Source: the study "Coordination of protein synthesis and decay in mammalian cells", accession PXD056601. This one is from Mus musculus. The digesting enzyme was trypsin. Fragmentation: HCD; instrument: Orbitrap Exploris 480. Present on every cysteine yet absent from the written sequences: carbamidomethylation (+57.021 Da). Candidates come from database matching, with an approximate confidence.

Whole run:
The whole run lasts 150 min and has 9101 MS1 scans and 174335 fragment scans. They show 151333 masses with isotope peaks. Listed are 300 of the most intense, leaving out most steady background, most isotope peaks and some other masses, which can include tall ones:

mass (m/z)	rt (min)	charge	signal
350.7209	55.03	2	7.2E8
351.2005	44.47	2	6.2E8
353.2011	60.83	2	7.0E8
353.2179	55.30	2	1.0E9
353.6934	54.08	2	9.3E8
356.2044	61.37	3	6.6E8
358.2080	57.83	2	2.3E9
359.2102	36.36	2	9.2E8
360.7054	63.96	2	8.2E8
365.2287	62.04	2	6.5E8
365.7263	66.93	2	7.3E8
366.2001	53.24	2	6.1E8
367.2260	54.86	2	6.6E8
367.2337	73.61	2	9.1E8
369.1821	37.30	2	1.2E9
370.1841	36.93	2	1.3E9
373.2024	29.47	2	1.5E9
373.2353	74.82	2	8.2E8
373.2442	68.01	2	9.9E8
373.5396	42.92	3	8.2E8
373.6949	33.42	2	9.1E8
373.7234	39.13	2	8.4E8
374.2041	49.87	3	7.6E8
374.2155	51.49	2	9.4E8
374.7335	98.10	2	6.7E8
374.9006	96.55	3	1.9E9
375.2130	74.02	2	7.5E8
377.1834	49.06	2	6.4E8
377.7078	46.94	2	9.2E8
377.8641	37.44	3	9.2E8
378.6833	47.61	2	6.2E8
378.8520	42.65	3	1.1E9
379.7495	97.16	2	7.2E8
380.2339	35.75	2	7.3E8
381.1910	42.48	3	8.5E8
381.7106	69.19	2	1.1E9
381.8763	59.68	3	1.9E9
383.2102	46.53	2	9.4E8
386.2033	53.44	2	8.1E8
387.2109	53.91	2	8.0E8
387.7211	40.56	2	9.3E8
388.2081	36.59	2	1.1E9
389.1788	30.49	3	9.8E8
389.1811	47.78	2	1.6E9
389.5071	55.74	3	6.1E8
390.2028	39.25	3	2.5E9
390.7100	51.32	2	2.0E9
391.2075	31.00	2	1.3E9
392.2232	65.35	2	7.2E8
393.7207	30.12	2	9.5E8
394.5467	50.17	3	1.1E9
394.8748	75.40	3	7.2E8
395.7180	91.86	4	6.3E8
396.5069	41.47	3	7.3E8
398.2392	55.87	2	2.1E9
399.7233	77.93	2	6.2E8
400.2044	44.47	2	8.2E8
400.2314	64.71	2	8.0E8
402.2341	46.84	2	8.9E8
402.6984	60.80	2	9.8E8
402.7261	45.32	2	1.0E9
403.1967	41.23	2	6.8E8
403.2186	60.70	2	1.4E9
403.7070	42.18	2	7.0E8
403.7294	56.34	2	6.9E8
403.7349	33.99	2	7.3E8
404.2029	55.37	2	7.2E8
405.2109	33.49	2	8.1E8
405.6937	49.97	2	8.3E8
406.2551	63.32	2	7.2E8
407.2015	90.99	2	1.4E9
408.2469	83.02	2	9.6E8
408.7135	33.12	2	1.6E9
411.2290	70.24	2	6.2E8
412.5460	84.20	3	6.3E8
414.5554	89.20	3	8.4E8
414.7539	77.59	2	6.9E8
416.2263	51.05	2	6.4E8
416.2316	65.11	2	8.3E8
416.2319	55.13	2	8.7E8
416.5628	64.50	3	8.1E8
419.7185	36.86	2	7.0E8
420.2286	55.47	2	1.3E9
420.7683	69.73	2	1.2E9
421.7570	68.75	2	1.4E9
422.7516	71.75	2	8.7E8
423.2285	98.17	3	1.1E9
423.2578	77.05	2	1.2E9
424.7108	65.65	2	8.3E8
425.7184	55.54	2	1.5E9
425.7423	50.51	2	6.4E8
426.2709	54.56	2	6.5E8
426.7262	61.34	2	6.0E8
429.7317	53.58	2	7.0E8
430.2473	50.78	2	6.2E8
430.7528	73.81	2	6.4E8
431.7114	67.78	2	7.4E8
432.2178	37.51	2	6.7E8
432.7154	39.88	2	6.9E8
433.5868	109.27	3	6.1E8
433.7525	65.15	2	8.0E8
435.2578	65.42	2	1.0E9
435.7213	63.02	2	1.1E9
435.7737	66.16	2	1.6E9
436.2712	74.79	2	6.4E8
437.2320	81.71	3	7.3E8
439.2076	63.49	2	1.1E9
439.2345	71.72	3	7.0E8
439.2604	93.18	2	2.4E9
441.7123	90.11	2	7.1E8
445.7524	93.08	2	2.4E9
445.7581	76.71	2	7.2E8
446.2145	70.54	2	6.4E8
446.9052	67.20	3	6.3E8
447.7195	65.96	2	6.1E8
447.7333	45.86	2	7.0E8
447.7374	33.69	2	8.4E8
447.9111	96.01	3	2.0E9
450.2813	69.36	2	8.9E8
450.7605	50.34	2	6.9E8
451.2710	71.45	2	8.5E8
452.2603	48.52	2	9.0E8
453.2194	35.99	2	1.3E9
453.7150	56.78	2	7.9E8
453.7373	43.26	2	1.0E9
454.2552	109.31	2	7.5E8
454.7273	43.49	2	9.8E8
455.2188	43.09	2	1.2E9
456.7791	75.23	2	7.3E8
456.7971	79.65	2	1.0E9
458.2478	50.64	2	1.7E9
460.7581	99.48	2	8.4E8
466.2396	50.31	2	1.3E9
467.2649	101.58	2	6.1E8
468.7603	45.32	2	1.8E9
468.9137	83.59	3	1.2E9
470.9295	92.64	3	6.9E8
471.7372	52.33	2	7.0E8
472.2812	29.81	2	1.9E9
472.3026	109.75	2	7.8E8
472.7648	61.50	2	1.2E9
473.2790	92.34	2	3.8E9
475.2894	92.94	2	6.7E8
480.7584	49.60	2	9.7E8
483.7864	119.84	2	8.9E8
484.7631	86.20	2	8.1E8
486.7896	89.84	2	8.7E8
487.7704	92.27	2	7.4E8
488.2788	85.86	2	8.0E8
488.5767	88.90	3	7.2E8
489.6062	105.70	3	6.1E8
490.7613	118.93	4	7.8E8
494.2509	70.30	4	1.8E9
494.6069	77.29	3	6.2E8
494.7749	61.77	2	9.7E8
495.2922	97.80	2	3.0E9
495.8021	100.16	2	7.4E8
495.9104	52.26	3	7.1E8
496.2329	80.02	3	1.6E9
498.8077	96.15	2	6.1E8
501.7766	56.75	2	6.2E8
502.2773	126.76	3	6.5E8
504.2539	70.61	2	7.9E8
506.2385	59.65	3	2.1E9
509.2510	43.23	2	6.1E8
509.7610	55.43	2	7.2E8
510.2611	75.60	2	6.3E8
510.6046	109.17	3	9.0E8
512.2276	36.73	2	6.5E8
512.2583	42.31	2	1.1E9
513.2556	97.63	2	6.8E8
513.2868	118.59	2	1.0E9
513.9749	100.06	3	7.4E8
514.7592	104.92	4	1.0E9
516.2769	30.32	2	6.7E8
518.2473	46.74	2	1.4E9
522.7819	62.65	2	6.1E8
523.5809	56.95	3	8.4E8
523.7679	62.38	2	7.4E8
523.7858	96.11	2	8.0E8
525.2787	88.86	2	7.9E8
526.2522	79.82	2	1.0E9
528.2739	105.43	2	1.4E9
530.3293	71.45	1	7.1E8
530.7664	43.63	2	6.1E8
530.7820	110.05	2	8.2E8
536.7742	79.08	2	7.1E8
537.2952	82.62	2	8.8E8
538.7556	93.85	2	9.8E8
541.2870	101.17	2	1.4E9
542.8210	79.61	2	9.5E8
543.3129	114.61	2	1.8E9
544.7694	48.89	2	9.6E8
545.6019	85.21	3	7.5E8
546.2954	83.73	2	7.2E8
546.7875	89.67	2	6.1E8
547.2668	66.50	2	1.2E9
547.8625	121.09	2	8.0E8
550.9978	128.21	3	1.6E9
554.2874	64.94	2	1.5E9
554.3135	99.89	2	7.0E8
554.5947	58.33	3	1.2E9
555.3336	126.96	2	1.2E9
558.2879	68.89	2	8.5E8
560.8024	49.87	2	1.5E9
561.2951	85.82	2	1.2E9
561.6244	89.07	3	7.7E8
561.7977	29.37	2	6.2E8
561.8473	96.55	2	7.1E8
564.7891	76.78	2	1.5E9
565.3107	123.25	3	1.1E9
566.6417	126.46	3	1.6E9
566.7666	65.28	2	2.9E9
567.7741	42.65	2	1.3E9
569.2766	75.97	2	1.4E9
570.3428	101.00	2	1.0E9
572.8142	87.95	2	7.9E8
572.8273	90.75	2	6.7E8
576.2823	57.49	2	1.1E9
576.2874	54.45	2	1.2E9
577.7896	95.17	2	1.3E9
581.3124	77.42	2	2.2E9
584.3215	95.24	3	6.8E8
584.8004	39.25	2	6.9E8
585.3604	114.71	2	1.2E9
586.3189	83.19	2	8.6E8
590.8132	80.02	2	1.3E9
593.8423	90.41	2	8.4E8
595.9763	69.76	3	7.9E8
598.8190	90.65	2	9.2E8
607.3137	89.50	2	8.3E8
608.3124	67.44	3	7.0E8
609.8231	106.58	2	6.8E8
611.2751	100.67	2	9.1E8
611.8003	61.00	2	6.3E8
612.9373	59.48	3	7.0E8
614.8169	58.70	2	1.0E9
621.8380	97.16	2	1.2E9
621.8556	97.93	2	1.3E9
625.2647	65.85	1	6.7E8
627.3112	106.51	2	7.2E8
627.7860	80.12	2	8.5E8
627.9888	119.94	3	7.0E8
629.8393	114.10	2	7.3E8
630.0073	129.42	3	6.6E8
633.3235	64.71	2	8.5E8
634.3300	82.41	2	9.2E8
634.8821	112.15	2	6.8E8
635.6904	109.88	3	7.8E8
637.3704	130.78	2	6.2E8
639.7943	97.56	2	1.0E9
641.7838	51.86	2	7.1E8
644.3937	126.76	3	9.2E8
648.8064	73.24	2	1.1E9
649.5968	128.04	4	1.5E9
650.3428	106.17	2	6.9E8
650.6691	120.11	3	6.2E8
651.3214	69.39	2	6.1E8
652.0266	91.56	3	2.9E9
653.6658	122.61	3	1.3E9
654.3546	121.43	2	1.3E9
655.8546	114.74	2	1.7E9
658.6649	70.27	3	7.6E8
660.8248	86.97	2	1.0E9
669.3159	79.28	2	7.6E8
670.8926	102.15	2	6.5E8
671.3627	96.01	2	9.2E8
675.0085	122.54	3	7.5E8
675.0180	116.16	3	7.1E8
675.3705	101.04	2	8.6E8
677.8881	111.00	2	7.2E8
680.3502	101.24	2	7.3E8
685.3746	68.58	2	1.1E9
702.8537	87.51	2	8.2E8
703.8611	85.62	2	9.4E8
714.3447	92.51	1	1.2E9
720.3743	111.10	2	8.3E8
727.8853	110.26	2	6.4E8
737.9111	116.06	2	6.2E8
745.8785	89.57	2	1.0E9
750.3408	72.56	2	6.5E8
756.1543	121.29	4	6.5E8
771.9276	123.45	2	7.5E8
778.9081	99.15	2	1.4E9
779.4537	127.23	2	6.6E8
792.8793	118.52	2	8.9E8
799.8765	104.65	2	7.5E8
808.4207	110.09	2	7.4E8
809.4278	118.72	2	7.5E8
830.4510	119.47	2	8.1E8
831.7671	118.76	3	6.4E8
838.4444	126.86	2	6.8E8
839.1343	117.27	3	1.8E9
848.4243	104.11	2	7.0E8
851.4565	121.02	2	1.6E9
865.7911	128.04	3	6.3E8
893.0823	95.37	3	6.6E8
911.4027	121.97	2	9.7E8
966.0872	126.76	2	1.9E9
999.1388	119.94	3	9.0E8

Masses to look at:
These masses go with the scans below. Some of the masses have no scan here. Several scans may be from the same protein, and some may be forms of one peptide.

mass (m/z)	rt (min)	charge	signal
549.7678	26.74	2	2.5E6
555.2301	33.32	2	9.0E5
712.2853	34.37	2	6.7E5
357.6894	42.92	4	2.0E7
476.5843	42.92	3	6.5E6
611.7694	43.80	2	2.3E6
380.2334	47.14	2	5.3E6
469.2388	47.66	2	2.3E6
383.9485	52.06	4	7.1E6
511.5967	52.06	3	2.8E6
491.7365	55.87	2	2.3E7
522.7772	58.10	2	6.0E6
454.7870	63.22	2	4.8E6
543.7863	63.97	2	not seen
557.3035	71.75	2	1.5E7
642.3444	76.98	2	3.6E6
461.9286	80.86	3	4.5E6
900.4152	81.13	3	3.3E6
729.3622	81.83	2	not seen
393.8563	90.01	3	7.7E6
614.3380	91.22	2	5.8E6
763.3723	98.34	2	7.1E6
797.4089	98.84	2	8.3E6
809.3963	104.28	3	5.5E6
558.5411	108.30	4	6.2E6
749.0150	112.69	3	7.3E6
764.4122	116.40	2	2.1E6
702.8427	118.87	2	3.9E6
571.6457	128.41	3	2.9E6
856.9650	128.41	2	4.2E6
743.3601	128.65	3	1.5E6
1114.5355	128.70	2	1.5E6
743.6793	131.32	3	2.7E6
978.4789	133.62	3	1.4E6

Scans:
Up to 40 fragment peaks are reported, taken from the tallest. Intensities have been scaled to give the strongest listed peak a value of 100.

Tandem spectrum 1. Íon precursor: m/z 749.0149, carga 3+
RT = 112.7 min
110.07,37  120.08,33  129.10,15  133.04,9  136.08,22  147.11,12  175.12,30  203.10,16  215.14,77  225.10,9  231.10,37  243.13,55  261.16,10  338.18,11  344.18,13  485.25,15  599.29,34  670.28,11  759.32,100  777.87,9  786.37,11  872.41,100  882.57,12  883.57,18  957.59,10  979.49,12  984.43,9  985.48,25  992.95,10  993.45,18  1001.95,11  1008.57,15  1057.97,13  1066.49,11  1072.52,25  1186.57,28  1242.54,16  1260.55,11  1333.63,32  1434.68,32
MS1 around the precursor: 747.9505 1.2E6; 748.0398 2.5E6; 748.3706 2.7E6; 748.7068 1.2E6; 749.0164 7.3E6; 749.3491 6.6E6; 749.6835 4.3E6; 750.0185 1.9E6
ID: IEENTSHTFNSLLCNFYR (secure)
Protein: Alpha-ketoglutarate-dependent dioxygenase alkB homolog 3 (Alkbh3, Q8K1E6)
Peak identities: imm H at 110.07; imm F at 120.08; imm C(cam) at 133.04; imm Y at 136.08; y1 at 175.12; a2 at 215.14; int(SH) at 225.10; b2 at 243.13; y2 at 338.18; a3 at 344.18; y3 at 485.25; y4 at 599.29; y5 at 759.32; y12++ at 786.37; y6 at 872.41; y7 at 985.48; y16-H2O++ at 992.95; y16-NH3++ at 993.45; y16++ at 1001.95; y17-NH3++ at 1057.97; y8 at 1072.52; y9 at 1186.57; b11-H2O at 1242.54; b11 at 1260.55; y10 at 1333.63; y11 at 1434.68

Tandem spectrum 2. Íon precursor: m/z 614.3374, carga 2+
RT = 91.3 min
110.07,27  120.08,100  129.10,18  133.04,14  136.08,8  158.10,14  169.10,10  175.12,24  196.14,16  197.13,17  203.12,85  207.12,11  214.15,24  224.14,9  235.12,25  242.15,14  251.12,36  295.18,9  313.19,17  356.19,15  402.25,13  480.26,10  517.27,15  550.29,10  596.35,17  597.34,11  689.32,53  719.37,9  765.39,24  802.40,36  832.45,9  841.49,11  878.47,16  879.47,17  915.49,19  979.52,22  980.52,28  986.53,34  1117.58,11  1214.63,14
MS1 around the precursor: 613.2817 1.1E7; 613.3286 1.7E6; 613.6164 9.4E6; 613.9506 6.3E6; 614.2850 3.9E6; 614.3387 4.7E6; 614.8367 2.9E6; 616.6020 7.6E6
ID: QLALIGDDINR (secure)
Protein: Bcl-2 homologous antagonist/killer (Bak1, O08734)
Peak identities: y1 at 175.12; a2 at 214.15; b2-H2O at 224.14; b2 at 242.15; b3-H2O at 295.18; b3 at 313.19; y3 at 402.25; y4 at 517.27; y6 at 689.32; y7 at 802.40; y8 at 915.49; y9 at 986.53
Another precursor seems to contribute: FMADCPHTIGVEFGTR (3+, m/z 613.28): y4 at 480.26; y7 at 765.39; y8 at 878.47; y9 at 979.52

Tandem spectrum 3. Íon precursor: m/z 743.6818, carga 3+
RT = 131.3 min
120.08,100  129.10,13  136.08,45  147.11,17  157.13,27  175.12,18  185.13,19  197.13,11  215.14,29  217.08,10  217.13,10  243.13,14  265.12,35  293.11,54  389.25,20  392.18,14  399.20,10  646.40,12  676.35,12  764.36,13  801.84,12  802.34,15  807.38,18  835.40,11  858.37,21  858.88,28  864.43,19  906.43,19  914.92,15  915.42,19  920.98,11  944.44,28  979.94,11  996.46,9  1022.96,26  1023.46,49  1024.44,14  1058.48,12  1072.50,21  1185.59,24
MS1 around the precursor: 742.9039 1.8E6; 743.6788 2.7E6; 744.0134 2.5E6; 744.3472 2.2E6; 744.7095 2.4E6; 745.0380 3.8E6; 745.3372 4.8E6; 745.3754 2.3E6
ID: LASEILMQNWDAAMEDLTR and a sodium ion in place of a proton (+21.982 Da), position not fixed by the fragments (probable)
Protein: Eukaryotic translation initiation factor 3 subunit E (Eif3e, P60229)
Peak identities: a2 at 157.13; y1 at 175.12; b2 at 185.13; y3 at 389.25; y6 at 764.36; y13++ at 801.84; y13++ isotope at 802.34; y7 at 835.40; y14++ at 858.37; y14++ isotope at 858.88; y8 at 906.43; y15++ at 914.92; y15++ isotope at 915.42; y17++ at 1022.96; y17++ isotope at 1023.46; y18++ at 1058.48

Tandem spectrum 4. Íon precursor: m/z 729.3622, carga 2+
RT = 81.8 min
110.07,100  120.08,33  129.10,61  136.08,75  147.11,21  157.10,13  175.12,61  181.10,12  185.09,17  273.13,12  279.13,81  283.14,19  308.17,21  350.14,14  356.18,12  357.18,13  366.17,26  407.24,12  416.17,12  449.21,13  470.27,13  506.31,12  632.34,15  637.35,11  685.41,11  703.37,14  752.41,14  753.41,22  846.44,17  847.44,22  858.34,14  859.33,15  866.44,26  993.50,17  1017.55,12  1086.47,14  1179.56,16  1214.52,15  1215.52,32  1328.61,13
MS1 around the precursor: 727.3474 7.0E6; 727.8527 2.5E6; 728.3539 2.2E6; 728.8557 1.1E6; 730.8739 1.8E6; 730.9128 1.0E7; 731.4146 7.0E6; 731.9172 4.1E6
ID: LGHVVMGNNAVSPY (secure)
Protein: Eukaryotic translation initiation factor 3 subunit E (Eif3e, P60229)
Peak identities: imm H at 110.07; imm Y at 136.08; y2 at 279.13; b3 at 308.17; y3 at 366.17; b4 at 407.24; b5 at 506.31; b6 at 637.35; b10 at 993.50

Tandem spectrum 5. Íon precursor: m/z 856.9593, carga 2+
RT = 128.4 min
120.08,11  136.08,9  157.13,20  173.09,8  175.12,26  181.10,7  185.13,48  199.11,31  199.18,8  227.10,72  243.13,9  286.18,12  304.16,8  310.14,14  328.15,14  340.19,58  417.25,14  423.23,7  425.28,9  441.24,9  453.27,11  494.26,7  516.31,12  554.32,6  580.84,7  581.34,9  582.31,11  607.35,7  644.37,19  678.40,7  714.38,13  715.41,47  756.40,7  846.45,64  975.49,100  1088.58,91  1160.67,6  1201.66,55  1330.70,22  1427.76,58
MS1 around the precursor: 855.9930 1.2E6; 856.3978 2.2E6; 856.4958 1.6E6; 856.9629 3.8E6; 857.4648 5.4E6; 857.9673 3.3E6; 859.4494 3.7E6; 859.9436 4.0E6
ID: LATPELLEMAQVLER (probable)
Protein: eEF1A lysine and N-terminal methyltransferase (Mettl13, Q91YR5)
Peak identities: a2 at 157.13; int(AT) at 173.09; y1 at 175.12; int(TP-H2O) at 181.10; b2 at 185.13; int(TP) at 199.11; int(PE) at 227.10; int(EL) at 243.13; b3 at 286.18; y2 at 304.16; int(TPE-H2O) at 310.14; int(TPE) at 328.15; int(PEL) at 340.19; y3 at 417.25; int(TPEL) at 441.24; int(PELL) at 453.27; b5-H2O at 494.26; y4 at 516.31; int(PELLE) at 582.31; b6-H2O at 607.35; y5 at 644.37; y12++ at 714.38; y6 at 715.41; y7 at 846.45; y8 at 975.49; y9 at 1088.58; y10 at 1201.66; y11 at 1330.70; y12 at 1427.76

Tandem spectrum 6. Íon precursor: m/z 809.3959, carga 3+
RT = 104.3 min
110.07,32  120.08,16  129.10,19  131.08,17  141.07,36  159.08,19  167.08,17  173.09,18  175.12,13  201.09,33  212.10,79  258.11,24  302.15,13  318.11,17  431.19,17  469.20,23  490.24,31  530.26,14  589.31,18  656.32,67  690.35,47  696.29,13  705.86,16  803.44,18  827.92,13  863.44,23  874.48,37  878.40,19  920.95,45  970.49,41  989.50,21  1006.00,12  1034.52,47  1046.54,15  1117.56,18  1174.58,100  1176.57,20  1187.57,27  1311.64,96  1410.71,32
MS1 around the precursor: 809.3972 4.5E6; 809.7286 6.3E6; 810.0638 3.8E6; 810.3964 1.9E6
ID: GTAEGAVDAMLVHGQDAITVSNGGR (secure)
Protein: ER membrane protein complex subunit 1 (Emc1, Q8C7X2)
Peak identities: imm H at 110.07; a2 at 131.08; b2-H2O at 141.07; b2 at 159.08; int(TA) at 173.09; y1 at 175.12; int(AE) at 201.09; b3-H2O at 212.10; int(AEG) at 258.11; int(DAML) at 431.19; b6-H2O at 469.20; y5 at 490.24; y6 at 589.31; y13++ at 656.32; y7 at 690.35; y14++ at 705.86; y8 at 803.44; y16++ at 827.92; y17++ at 863.44; y9 at 874.48; y18++ at 920.95; y19++ at 970.49; y10 at 989.50; y20++ at 1006.00; y21++ at 1034.52; y11 at 1117.56; y12 at 1174.58; y24-NH3++ at 1176.57; y13 at 1311.64; y14 at 1410.71

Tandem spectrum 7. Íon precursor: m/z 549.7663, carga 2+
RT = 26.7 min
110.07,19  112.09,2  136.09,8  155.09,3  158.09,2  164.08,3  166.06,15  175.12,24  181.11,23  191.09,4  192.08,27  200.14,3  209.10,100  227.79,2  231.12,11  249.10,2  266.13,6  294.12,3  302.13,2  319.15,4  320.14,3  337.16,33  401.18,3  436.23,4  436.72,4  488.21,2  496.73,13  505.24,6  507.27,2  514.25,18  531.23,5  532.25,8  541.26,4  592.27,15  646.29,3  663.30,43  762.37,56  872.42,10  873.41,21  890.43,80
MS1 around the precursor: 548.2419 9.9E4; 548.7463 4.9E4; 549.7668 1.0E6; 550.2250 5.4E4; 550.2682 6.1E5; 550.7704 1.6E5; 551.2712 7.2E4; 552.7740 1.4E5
ID: AHQVASSQDR (secure)
Protein: eEF1A lysine and N-terminal methyltransferase (Mettl13, Q91YR5)
Peak identities: imm H at 110.07; imm R-NH3 at 112.09; y1-NH3 at 158.09; y1 at 175.12; a2 at 181.11; b2-H2O at 191.09; b2 at 209.10; int(HQ) at 266.13; b3-H2O at 319.15; b3-NH3 at 320.14; b3 at 337.16; y3-NH3 at 401.18; b4 at 436.23; y8-H2O++ at 436.72; y4-NH3 at 488.21; b5 at 507.27; y9++ at 514.25; precursor-NH3++ at 541.26; y5 at 592.27; y6 at 663.30; y7 at 762.37; y8-H2O at 872.42; y8-NH3 at 873.41; y8 at 890.43

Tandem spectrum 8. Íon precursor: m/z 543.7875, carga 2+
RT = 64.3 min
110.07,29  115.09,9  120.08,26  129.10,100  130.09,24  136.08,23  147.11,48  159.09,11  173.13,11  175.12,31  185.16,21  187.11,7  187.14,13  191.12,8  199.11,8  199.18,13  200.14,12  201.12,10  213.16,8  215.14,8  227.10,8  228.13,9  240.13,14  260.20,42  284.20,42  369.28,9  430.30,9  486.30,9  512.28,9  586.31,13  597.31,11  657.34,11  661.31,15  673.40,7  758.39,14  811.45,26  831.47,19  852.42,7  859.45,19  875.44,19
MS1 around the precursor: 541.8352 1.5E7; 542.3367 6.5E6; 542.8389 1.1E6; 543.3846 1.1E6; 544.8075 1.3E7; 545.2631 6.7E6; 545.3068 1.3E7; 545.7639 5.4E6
ID: LSQTAGPAWR (probable)
Protein: Alpha-ketoglutarate-dependent dioxygenase alkB homolog 3 (Alkbh3, Q8K1E6)
Peak identities: imm W at 159.09; a2 at 173.13; y1 at 175.12; b2 at 201.12; y5 at 586.31; y6 at 657.34; y7 at 758.39

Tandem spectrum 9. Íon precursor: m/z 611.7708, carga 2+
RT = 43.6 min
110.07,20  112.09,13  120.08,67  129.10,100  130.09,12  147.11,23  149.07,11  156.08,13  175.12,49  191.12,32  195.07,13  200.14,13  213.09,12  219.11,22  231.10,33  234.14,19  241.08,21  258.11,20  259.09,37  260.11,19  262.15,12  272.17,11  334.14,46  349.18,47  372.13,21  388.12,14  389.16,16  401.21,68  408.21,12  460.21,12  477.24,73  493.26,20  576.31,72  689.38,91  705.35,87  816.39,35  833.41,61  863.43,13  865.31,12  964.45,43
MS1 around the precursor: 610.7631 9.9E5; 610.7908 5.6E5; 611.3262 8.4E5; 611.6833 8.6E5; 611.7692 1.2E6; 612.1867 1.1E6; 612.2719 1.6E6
ID: Q(+0.98)EMQEVQSSR (probable)
Protein: Heterogeneous nuclear ribonucleoproteins A2/B1 (Hnrnpa2b1, O88569)
Peak identities: imm R-NH3 at 112.09; y1 at 175.12; a2 at 231.10; b2-H2O at 241.08; int(QE) at 258.11; b2 at 259.09; int(MQ) at 260.11; y2 at 262.15; y3 at 349.18; b3-H2O at 372.13; y7-H2O++ at 408.21; y4-NH3 at 460.21; y4 at 477.24; y5 at 576.31; y6 at 705.35; y7-NH3 at 816.39; y7 at 833.41; y8 at 964.45

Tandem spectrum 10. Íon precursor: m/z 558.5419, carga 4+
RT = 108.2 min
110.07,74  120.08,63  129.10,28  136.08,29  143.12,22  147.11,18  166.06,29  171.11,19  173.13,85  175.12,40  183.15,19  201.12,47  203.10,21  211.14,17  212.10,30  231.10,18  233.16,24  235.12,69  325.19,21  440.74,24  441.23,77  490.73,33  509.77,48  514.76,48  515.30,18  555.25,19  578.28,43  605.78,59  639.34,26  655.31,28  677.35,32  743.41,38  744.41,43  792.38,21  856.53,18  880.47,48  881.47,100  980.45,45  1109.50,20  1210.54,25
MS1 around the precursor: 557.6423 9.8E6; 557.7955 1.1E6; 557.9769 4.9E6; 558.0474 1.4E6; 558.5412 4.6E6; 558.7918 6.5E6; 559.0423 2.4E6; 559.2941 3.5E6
ID: SLNPNLLAVVTESTDVHHER (secure)
Protein: ER membrane protein complex subunit 1 (Emc1, Q8C7X2)
Peak identities: imm H at 110.07; int(AV-CO) at 143.12; int(AV) at 171.11; a2 at 173.13; y1 at 175.12; b2 at 201.12; int(TE-CO) at 203.10; int(NP) at 212.10; int(TE) at 231.10; int(LNP) at 325.19; y8++ at 490.73; y9++ at 555.25; y4 at 578.28; y10++ at 605.78; b6 at 639.34; y11++ at 655.31; y5 at 677.35; y6 at 792.38; y8 at 980.45; y9 at 1109.50; y10 at 1210.54

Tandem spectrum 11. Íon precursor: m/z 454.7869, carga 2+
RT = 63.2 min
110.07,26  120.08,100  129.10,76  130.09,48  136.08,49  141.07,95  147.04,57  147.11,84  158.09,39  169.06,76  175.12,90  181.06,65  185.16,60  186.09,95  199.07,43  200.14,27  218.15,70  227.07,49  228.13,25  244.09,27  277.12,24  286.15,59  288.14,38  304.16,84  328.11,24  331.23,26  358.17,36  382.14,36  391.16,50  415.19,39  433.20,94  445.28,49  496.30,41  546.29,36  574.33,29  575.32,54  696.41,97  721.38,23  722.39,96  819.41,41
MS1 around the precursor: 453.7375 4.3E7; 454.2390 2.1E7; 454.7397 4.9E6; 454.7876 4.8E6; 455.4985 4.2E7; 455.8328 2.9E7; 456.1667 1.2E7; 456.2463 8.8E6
ID: LVTVALHR (probable)
Protein: eEF1A lysine and N-terminal methyltransferase (Mettl13, Q91YR5)
Peak identities: imm H at 110.07; y1-NH3 at 158.09; y1 at 175.12; a2 at 185.16; y4 at 496.30; y6 at 696.41

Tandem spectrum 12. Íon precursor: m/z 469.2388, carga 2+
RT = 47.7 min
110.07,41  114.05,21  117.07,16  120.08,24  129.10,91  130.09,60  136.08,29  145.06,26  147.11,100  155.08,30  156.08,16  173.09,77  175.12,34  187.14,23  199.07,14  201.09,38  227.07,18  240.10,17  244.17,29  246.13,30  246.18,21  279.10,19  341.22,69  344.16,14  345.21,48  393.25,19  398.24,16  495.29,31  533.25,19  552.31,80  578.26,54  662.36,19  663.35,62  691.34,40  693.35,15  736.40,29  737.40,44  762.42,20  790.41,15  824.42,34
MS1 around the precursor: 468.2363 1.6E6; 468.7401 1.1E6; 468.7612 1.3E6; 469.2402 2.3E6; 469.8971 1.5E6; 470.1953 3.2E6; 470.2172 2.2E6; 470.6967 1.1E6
ID: (+42.01)-ASGQGPGPPK (secure)
Protein: Bcl-2 homologous antagonist/killer (Bak1, O08734)
Peak identities: b1 at 114.05; int(SG-CO) at 117.07; y1-H2O at 129.10; y1-NH3 at 130.09; int(SG) at 145.06; y1 at 147.11; int(GP) at 155.08; a2 at 173.09; b2 at 201.09; b3-H2O at 240.10; y2 at 244.17; y3 at 341.22; y4 at 398.24; y5 at 495.29; y6 at 552.31; y7-NH3 at 663.35; y8 at 737.40; y9 at 824.42

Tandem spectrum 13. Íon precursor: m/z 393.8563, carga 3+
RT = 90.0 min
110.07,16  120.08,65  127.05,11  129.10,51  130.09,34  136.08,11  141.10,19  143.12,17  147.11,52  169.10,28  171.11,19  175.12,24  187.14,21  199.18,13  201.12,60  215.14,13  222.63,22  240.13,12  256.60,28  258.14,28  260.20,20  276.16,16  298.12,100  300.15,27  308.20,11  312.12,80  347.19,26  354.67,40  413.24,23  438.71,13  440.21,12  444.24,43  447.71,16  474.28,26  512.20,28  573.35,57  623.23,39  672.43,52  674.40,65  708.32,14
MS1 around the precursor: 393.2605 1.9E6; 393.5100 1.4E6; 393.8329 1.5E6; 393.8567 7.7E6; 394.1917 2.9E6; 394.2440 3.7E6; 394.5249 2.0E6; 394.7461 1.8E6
ID: KERDM(+15.99)DELK (favoured) / PADEQSIYEK (outside chance)
Protein: Sodium/potassium-transporting ATPase subunit alpha-1 (Atp1a1, Q8VDN2), if the peptide is right
Peak identities, taking the likeliest candidate: y1-H2O at 129.10; y1-NH3 at 130.09; y1 at 147.11; b2-H2O at 240.13; b2 at 258.14; y2 at 260.20

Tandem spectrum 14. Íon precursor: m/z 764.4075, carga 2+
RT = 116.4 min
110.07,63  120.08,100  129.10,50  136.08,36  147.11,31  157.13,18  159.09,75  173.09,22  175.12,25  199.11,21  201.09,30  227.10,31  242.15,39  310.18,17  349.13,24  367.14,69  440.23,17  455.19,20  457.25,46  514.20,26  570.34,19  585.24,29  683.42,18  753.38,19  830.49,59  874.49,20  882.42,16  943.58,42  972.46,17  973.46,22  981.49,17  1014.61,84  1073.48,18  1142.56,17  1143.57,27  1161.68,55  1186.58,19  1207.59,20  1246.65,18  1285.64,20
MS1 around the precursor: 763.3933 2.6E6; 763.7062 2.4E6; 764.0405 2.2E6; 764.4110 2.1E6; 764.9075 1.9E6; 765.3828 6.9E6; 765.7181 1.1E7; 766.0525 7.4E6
ID: DNHFAIFIIPQGR (secure)
Protein: eEF1A lysine and N-terminal methyltransferase (Mettl13, Q91YR5)
Peak identities: imm H at 110.07; imm F at 120.08; y1 at 175.12; b3-H2O at 349.13; b3 at 367.14; y4-NH3 at 440.23; y4 at 457.25; b4 at 514.20; y5 at 570.34; b5 at 585.24; y6 at 683.42; y7 at 830.49; y8 at 943.58; y9 at 1014.61; y10 at 1161.68
Another precursor seems to contribute: ALGTPNNEVWPEVESLQDYK (3+, m/z 763.71): y1 at 147.11; b3 at 242.15; y2 at 310.18; y6 at 753.38; y7 at 882.42; y8 at 981.49; y10 at 1207.59

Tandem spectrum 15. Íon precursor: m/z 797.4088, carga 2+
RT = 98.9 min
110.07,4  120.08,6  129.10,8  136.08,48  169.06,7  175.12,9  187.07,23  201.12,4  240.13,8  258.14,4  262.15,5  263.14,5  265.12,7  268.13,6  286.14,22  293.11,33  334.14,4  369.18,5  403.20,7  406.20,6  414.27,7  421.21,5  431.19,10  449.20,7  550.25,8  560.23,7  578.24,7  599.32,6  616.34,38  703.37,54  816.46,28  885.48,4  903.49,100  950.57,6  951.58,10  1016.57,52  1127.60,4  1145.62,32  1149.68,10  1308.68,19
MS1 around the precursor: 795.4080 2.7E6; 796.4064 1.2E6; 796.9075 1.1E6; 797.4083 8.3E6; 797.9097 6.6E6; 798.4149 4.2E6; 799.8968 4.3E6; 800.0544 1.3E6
ID: EGVYEISLSPTGVSR (secure)
Protein: Alpha-ketoglutarate-dependent dioxygenase alkB homolog 3 (Alkbh3, Q8K1E6)
Peak identities: imm Y at 136.08; b2-H2O at 169.06; y1 at 175.12; b2 at 187.07; int(IS) at 201.12; a3 at 258.14; y2 at 262.15; int(VY) at 263.14; int(YE-CO) at 265.12; b3-H2O at 268.13; b3 at 286.14; int(YE) at 293.11; int(YEI) at 406.20; a4 at 421.21; b4-H2O at 431.19; b4 at 449.20; a5 at 550.25; b5-H2O at 560.23; b5 at 578.24; y6-NH3 at 599.32; y6 at 616.34; y7 at 703.37; y8 at 816.46; y9-H2O at 885.48; y9 at 903.49; y10 at 1016.57; y11-H2O at 1127.60; y11 at 1145.62; y12 at 1308.68

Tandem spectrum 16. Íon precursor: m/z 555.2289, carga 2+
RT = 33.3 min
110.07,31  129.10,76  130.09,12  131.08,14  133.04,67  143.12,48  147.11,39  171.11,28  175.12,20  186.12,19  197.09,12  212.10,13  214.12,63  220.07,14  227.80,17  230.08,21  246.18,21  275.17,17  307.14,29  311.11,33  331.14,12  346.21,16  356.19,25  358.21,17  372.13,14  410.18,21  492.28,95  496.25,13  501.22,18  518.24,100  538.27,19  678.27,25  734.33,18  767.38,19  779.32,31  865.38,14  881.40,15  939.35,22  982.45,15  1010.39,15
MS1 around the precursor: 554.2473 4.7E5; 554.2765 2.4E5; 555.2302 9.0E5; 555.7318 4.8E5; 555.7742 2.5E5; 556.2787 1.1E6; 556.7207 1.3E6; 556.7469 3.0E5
ID: VACTCPNCK (secure)
Protein: Transcription factor Sp3 (Sp3, O70494)
Peak identities: y1-H2O at 129.10; y1-NH3 at 130.09; imm C(cam) at 133.04; a2 at 143.12; y1 at 147.11; b2 at 171.11; y2 at 307.14; b3 at 331.14; int(CPN) at 372.13; y4 at 518.24; y5 at 678.27; y6 at 779.32; y7 at 939.35; y8 at 1010.39

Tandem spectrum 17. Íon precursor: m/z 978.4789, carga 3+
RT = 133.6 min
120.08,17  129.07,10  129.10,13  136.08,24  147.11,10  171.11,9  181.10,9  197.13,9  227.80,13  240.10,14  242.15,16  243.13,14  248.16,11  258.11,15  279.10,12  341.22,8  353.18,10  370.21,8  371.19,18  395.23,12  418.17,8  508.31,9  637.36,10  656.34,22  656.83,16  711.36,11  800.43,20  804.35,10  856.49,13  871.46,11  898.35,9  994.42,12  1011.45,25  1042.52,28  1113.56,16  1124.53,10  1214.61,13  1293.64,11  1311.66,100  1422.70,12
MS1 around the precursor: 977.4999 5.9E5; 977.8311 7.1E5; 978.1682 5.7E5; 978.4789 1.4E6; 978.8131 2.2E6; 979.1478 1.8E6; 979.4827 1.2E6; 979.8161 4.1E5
ID: YDTEFQNLLEQLQPTAGNAYELFTK (secure)
Protein: Bcl-2 homologous antagonist/killer (Bak1, O08734)
Peak identities: imm F at 120.08; int(AG) at 129.07; y1-H2O at 129.10; imm Y at 136.08; y1 at 147.11; int(EQ-H2O) at 240.10; int(QL) at 242.15; int(LE) at 243.13; y2 at 248.16; int(EQ) at 258.11; b2 at 279.10; int(NLL) at 341.22; int(LEQ-H2O) at 353.18; int(QLQ) at 370.21; int(LEQ) at 371.19; y3 at 395.23; y4 at 508.31; y5 at 637.36; y12++ at 656.34; y13-H2O++ at 711.36; y6 at 800.43; y7 at 871.46; b7 at 898.35; b8-NH3 at 994.42; b8 at 1011.45; y9 at 1042.52; y10 at 1113.56; b9 at 1124.53; y11 at 1214.61; y12-H2O at 1293.64; y12 at 1311.66; y13-NH3 at 1422.70

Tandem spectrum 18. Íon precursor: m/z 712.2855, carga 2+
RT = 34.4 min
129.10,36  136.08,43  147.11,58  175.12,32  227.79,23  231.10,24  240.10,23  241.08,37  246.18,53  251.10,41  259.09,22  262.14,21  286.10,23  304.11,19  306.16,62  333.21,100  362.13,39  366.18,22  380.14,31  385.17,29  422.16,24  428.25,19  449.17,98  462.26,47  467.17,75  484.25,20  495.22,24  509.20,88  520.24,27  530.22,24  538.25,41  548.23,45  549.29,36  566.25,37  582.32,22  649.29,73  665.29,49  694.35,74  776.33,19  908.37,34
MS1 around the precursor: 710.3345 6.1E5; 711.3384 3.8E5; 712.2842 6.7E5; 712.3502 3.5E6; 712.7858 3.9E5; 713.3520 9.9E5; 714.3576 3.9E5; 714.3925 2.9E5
ID: EEEQDQGVSCDK (secure)
Protein: AT-rich interactive domain-containing protein 1A (Arid1a, A2BH40)
Peak identities: y1-H2O at 129.10; y1 at 147.11; a2 at 231.10; b2-H2O at 241.08; b2 at 259.09; y2 at 262.14; y4 at 509.20; y6 at 665.29; y7-NH3 at 776.33; y8 at 908.37

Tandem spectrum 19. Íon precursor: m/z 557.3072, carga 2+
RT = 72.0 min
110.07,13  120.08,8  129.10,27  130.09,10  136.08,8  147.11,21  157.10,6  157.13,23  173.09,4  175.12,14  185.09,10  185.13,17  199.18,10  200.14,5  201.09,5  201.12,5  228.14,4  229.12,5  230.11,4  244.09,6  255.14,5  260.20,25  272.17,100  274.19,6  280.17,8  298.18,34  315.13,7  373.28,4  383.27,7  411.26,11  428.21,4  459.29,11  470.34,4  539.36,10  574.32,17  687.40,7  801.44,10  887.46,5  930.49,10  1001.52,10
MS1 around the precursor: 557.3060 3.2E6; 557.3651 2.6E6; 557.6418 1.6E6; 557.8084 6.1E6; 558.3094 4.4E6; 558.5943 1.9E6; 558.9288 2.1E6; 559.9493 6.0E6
ID: unidentified

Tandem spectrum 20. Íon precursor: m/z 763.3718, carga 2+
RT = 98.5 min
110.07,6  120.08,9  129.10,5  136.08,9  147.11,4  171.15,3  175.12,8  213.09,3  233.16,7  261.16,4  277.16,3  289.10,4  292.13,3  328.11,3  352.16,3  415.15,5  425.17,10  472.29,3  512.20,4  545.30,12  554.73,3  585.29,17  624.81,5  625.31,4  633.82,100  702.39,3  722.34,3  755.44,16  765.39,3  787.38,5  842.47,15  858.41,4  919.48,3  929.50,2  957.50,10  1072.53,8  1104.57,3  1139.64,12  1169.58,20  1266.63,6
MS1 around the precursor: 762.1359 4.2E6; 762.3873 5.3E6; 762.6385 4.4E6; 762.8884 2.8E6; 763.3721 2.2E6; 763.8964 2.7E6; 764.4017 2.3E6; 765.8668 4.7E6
ID: YAGMESIQAELSAR (uncertain)
Protein: eEF1A lysine and N-terminal methyltransferase (Mettl13, Q91YR5), if the peptide is right
Peak identities: imm Y at 136.08; y1 at 175.12; b3 at 292.13; y9-NH3 at 957.50

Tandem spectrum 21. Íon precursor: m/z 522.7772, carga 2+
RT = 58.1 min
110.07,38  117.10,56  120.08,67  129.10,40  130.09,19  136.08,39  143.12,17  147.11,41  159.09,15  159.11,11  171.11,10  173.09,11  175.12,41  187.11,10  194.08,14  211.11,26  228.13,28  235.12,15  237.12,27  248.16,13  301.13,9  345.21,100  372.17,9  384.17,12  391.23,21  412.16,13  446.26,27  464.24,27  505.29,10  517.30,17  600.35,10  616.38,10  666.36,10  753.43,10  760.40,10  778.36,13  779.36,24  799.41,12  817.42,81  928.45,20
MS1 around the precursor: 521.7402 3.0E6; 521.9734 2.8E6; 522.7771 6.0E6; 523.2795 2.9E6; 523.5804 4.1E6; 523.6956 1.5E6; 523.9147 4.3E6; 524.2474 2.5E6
ID: VQGGWATPTK (secure)
Protein: Alpha-ketoglutarate-dependent dioxygenase alkB homolog 3 (Alkbh3, Q8K1E6)
Peak identities: y1-H2O at 129.10; y1-NH3 at 130.09; y1 at 147.11; imm W at 159.09; int(AT) at 173.09; b2-NH3 at 211.11; b2 at 228.13; y2 at 248.16; int(GGW) at 301.13; y3 at 345.21; int(GGWA) at 372.17; y4 at 446.26; y9-H2O++ at 464.24; y5 at 517.30; y7 at 760.40; y8-H2O at 799.41; y8 at 817.42; y9-NH3 at 928.45

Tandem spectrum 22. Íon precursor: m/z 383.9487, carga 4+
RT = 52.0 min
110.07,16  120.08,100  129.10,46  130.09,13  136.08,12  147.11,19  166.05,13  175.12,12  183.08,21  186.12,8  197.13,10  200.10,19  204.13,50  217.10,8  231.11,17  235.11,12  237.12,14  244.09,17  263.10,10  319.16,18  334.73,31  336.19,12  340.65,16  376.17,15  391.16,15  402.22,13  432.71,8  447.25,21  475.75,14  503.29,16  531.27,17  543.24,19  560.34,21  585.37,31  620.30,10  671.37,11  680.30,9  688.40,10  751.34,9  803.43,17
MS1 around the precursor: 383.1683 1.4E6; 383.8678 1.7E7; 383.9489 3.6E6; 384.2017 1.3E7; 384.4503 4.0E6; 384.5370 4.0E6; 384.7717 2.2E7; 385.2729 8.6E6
ID: LAQNELIAHCHAR (probable)
Protein: Aldo-keto reductase family 1 member A1 (Akr1a1, Q9JII6)
Peak identities: imm H at 110.07; y1 at 175.12; y5++ at 340.65; y6++ at 376.17; y7++ at 432.71; y4 at 543.24; y5 at 680.30; y6 at 751.34

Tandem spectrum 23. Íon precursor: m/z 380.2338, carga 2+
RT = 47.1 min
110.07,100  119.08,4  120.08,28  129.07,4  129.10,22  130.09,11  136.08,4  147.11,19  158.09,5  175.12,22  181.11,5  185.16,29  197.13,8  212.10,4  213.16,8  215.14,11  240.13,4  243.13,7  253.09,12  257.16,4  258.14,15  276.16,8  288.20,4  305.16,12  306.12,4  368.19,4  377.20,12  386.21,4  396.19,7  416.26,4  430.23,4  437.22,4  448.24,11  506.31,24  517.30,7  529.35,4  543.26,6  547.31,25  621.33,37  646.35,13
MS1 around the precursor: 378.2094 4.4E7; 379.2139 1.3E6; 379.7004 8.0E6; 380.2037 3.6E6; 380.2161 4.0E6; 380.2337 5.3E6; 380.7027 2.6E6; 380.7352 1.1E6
ID: LVVATEK (probable)
Protein: ER membrane protein complex subunit 1 (Emc1, Q8C7X2)
Peak identities: y1-H2O at 129.10; y1-NH3 at 130.09; y1 at 147.11; a2 at 185.16; b2 at 213.16; y2-H2O at 258.14; y2 at 276.16; y3 at 377.20; y4-H2O at 430.23; y4 at 448.24; y5 at 547.31

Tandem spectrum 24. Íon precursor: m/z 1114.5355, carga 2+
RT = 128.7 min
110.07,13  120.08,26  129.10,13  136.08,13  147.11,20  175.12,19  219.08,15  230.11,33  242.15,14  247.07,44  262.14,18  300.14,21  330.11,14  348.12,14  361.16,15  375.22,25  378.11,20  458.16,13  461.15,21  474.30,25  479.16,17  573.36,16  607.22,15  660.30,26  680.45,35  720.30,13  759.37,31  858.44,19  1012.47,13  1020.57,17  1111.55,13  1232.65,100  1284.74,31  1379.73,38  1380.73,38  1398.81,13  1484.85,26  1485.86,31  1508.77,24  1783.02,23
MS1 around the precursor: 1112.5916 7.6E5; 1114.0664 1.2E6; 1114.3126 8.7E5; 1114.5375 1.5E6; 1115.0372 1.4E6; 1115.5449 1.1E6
ID: MDMTQLEFPDATFQVVLDK (secure)
Protein: eEF1A lysine and N-terminal methyltransferase (Mettl13, Q91YR5)
Peak identities: imm F at 120.08; y1-H2O at 129.10; y1 at 147.11; a2 at 219.08; int(TQ) at 230.11; int(QL) at 242.15; b2 at 247.07; y2 at 262.14; int(DMT-H2O) at 330.11; int(DMT) at 348.12; int(MTQ) at 361.16; y3 at 375.22; b3 at 378.11; b4-H2O at 461.15; y4 at 474.30; b4 at 479.16; y5 at 573.36; b5 at 607.22; int(PDATFQ) at 660.30; b6 at 720.30; y9 at 1020.57; y11 at 1232.65; y12 at 1379.73; y12 isotope at 1380.73; y13 at 1508.77

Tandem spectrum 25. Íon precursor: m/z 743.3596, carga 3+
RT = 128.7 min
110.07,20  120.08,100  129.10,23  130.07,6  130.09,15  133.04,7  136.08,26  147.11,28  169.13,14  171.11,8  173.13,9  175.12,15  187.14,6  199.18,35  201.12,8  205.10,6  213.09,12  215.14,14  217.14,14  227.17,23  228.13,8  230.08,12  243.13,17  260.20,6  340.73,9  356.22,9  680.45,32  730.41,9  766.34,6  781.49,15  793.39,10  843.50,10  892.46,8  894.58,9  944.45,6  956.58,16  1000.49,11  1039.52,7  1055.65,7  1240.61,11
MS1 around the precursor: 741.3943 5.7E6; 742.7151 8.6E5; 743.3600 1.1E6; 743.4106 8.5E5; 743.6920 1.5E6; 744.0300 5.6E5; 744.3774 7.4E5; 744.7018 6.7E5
ID: MDMTQLEFPDATFQVVLDK (uncertain)
Protein: eEF1A lysine and N-terminal methyltransferase (Mettl13, Q91YR5), if the peptide is right
Peak identities: imm F at 120.08; y1-H2O at 129.10; y1-NH3 at 130.09; y1 at 147.11

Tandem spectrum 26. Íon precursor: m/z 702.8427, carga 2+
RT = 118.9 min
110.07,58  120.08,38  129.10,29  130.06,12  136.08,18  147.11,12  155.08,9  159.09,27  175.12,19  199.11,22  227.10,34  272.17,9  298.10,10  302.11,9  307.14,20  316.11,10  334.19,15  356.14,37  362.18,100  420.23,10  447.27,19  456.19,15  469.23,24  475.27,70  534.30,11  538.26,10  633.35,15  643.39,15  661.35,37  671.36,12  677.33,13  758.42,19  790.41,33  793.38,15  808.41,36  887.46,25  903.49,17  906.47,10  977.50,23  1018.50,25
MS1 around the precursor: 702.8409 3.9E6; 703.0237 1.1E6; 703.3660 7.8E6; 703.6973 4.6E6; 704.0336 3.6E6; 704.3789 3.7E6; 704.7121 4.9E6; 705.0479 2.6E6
ID: EADWILEQLCK (secure)
Protein: Alpha-ketoglutarate-dependent dioxygenase alkB homolog 3 (Alkbh3, Q8K1E6)
Peak identities: y1-H2O at 129.10; y1 at 147.11; imm W at 159.09; b3-H2O at 298.10; y2 at 307.14; b3 at 316.11; y3 at 420.23; y5 at 677.33; y6 at 790.41; y7 at 903.49

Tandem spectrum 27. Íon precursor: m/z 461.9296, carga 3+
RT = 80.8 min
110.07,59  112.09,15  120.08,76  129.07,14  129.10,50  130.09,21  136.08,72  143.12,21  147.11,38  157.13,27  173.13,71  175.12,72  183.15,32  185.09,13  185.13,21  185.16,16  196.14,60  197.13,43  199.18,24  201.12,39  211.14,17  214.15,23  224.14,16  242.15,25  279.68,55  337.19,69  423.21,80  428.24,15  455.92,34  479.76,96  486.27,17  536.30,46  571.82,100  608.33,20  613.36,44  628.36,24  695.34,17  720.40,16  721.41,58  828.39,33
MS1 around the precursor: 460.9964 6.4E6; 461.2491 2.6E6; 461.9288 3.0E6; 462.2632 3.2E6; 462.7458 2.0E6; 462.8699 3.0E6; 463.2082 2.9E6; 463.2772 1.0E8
ID: QLALIGDDINRR (secure)
Protein: Bcl-2 homologous antagonist/killer (Bak1, O08734)
Peak identities: imm R-NH3 at 112.09; int(LA-CO) at 157.13; y1 at 175.12; int(LA) at 185.13; a2 at 214.15; b2-H2O at 224.14; b2 at 242.15; y4++ at 279.68; y5++ at 337.19; y7++ at 423.21; y3-NH3 at 428.24; precursor-H2O+++ at 455.92; y8++ at 479.76; y9++ at 536.30; y10++ at 571.82; y11++ at 628.36; y7-NH3 at 828.39

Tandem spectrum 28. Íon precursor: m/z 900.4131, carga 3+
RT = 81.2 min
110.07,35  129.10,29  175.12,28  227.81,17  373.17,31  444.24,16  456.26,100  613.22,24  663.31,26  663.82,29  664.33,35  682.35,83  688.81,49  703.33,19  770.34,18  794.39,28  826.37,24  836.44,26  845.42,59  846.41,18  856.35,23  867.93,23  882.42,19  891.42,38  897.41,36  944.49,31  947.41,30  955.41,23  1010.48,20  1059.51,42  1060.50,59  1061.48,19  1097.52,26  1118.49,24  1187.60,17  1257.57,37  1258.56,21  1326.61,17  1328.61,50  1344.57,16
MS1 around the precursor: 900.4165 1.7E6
ID: TVQHQDHSALSGDYVIEDVQGEDR picked at isotope +1 (probable)
Protein: eEF1A lysine and N-terminal methyltransferase (Mettl13, Q91YR5)
Peak identities: imm H at 110.07; y1 at 175.12; b13++ at 688.81; y6 at 703.33; b14++ at 770.34; y8 at 947.41; y9 at 1060.50

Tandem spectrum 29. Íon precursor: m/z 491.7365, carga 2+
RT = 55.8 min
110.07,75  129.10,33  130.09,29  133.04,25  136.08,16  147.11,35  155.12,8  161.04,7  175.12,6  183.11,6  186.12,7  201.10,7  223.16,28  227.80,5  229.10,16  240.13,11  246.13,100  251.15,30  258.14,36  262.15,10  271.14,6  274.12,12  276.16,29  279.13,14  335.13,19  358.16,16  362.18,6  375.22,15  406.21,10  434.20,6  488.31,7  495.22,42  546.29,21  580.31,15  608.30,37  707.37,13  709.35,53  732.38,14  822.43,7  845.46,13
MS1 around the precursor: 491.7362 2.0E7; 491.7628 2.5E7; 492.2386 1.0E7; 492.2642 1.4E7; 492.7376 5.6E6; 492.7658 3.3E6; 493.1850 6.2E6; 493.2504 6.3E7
ID: CLYGNVEK (secure)
Protein: Heterogeneous nuclear ribonucleoprotein L (Hnrnpl, Q8R081)
Peak identities: y1-H2O at 129.10; y1-NH3 at 130.09; a1 at 133.04; imm Y at 136.08; y1 at 147.11; a2 at 246.13; y2-H2O at 258.14; int(GNV) at 271.14; b2 at 274.12; y2 at 276.16; int(YGN) at 335.13; y3 at 375.22; int(YGNV) at 434.20; y5 at 546.29; y6 at 709.35; y7 at 822.43

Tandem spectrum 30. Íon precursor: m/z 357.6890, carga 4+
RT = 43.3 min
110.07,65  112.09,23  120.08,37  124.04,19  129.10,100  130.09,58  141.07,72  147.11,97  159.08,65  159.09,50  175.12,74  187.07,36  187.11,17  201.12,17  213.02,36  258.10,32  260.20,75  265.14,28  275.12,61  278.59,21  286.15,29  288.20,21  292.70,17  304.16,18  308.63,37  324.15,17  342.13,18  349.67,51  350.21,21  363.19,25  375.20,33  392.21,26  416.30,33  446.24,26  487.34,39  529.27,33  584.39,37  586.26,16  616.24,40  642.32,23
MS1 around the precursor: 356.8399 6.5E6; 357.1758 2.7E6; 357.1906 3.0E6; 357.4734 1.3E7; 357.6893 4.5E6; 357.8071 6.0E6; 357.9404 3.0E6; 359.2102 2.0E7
ID: HHPEDVEPALRK (secure)
Protein: Aldo-keto reductase family 1 member A1 (Akr1a1, Q9JII6)
Peak identities: imm H at 110.07; imm R-NH3 at 112.09; y1-H2O at 129.10; y1-NH3 at 130.09; y1 at 147.11; b2 at 275.12; y5++ at 292.70; b5++ at 308.63; int(PED) at 342.13; y3 at 416.30; y4 at 487.34; y5 at 584.39; b5 at 616.24

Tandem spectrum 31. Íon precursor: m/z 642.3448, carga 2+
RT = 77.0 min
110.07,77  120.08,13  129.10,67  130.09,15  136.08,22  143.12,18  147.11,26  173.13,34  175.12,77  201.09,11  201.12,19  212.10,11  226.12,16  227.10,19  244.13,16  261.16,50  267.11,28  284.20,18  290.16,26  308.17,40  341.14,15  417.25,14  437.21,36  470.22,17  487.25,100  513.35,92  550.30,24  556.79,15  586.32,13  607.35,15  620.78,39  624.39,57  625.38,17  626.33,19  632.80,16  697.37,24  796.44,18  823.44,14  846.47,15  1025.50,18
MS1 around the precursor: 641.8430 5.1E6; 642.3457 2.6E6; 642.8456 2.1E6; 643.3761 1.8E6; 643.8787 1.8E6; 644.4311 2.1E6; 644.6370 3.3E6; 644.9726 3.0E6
ID: no confident match

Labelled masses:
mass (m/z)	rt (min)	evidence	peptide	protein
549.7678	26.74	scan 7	AHQVASSQDR	Mettl13
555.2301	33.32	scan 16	VACTCPNCK	Sp3
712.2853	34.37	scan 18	EEEQDQGVSCDK	Arid1a
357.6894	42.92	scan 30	HHPEDVEPALRK	Akr1a1
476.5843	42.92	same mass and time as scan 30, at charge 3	HHPEDVEPALRK	Akr1a1
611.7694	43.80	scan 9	Q(+0.98)EMQEVQSSR	Hnrnpa2b1
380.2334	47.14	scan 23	LVVATEK	Emc1
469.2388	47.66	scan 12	(+42.01)-ASGQGPGPPK	Bak1
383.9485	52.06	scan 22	LAQNELIAHCHAR	Akr1a1
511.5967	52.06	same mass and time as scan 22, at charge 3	LAQNELIAHCHAR	Akr1a1
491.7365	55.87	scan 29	CLYGNVEK	Hnrnpl
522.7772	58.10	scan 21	VQGGWATPTK	Alkbh3
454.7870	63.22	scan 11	LVTVALHR	Mettl13
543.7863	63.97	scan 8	LSQTAGPAWR	Alkbh3
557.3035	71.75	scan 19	unknown	-
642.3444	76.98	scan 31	unknown	-
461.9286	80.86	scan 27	QLALIGDDINRR	Bak1
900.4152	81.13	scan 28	TVQHQDHSALSGDYVIEDVQGEDR picked at isotope +1	Mettl13
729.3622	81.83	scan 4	LGHVVMGNNAVSPY	Eif3e
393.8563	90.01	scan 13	KERDM(+15.99)DELK (uncertain)	Atp1a1, if the peptide is right
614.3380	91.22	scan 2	QLALIGDDINR	Bak1
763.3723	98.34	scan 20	YAGMESIQAELSAR (uncertain)	Mettl13, if the peptide is right
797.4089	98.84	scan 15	EGVYEISLSPTGVSR	Alkbh3
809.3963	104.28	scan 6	GTAEGAVDAMLVHGQDAITVSNGGR	Emc1
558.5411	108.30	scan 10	SLNPNLLAVVTESTDVHHER	Emc1
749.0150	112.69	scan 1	IEENTSHTFNSLLCNFYR	Alkbh3
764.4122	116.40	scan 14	DNHFAIFIIPQGR	Mettl13
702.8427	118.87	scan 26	EADWILEQLCK	Alkbh3
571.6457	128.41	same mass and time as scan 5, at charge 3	LATPELLEMAQVLER	Mettl13
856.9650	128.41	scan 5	LATPELLEMAQVLER	Mettl13
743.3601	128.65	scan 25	MDMTQLEFPDATFQVVLDK (uncertain)	Mettl13, if the peptide is right
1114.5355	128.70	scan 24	MDMTQLEFPDATFQVVLDK	Mettl13
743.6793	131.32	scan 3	LASEILMQNWDAAMEDLTR, carrying a sodium ion in place of a proton (+21.982 Da) at an undetermined site	Eif3e
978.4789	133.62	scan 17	YDTEFQNLLEQLQPTAGNAYELFTK	Bak1

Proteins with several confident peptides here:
- Scans 1, 8, 15, 21 and 26: 5 peptides of Alpha-ketoglutarate-dependent dioxygenase alkB homolog 3 (Alkbh3, Q8K1E6). These scans cover residues 10-19, 34-43, 75-89, 101-111 and 165-182 of its 286 residues.
- Scans 2, 12, 17 and 27: 4 peptides of Bcl-2 homologous antagonist/killer (Bak1, O08734). These scans cover residues 2-11 and 75-111 of its 209 residues.
- Scans 3 and 4: 2 peptides of Eukaryotic translation initiation factor 3 subunit E (Eif3e, P60229). These scans cover residues 173-191 and 388-401 of its 445 residues.
- Scans 5, 7, 11, 14, 24 and 28: 6 peptides of eEF1A lysine and N-terminal methyltransferase (Mettl13, Q91YR5). These scans cover residues 103-121, 183-192, 297-309, 333-340, 385-408 and 659-673 of its 698 residues. Scans 20 and 25 may belong here too.
- Scans 6, 10 and 23: 3 peptides of ER membrane protein complex subunit 1 (Emc1, Q8C7X2). These scans cover residues 55-61, 82-106 and 739-758 of its 997 residues.
- Scans 22 and 30: 2 peptides of Aldo-keto reductase family 1 member A1 (Akr1a1, Q9JII6). These scans cover residues 86-97 and 191-203 of its 325 residues.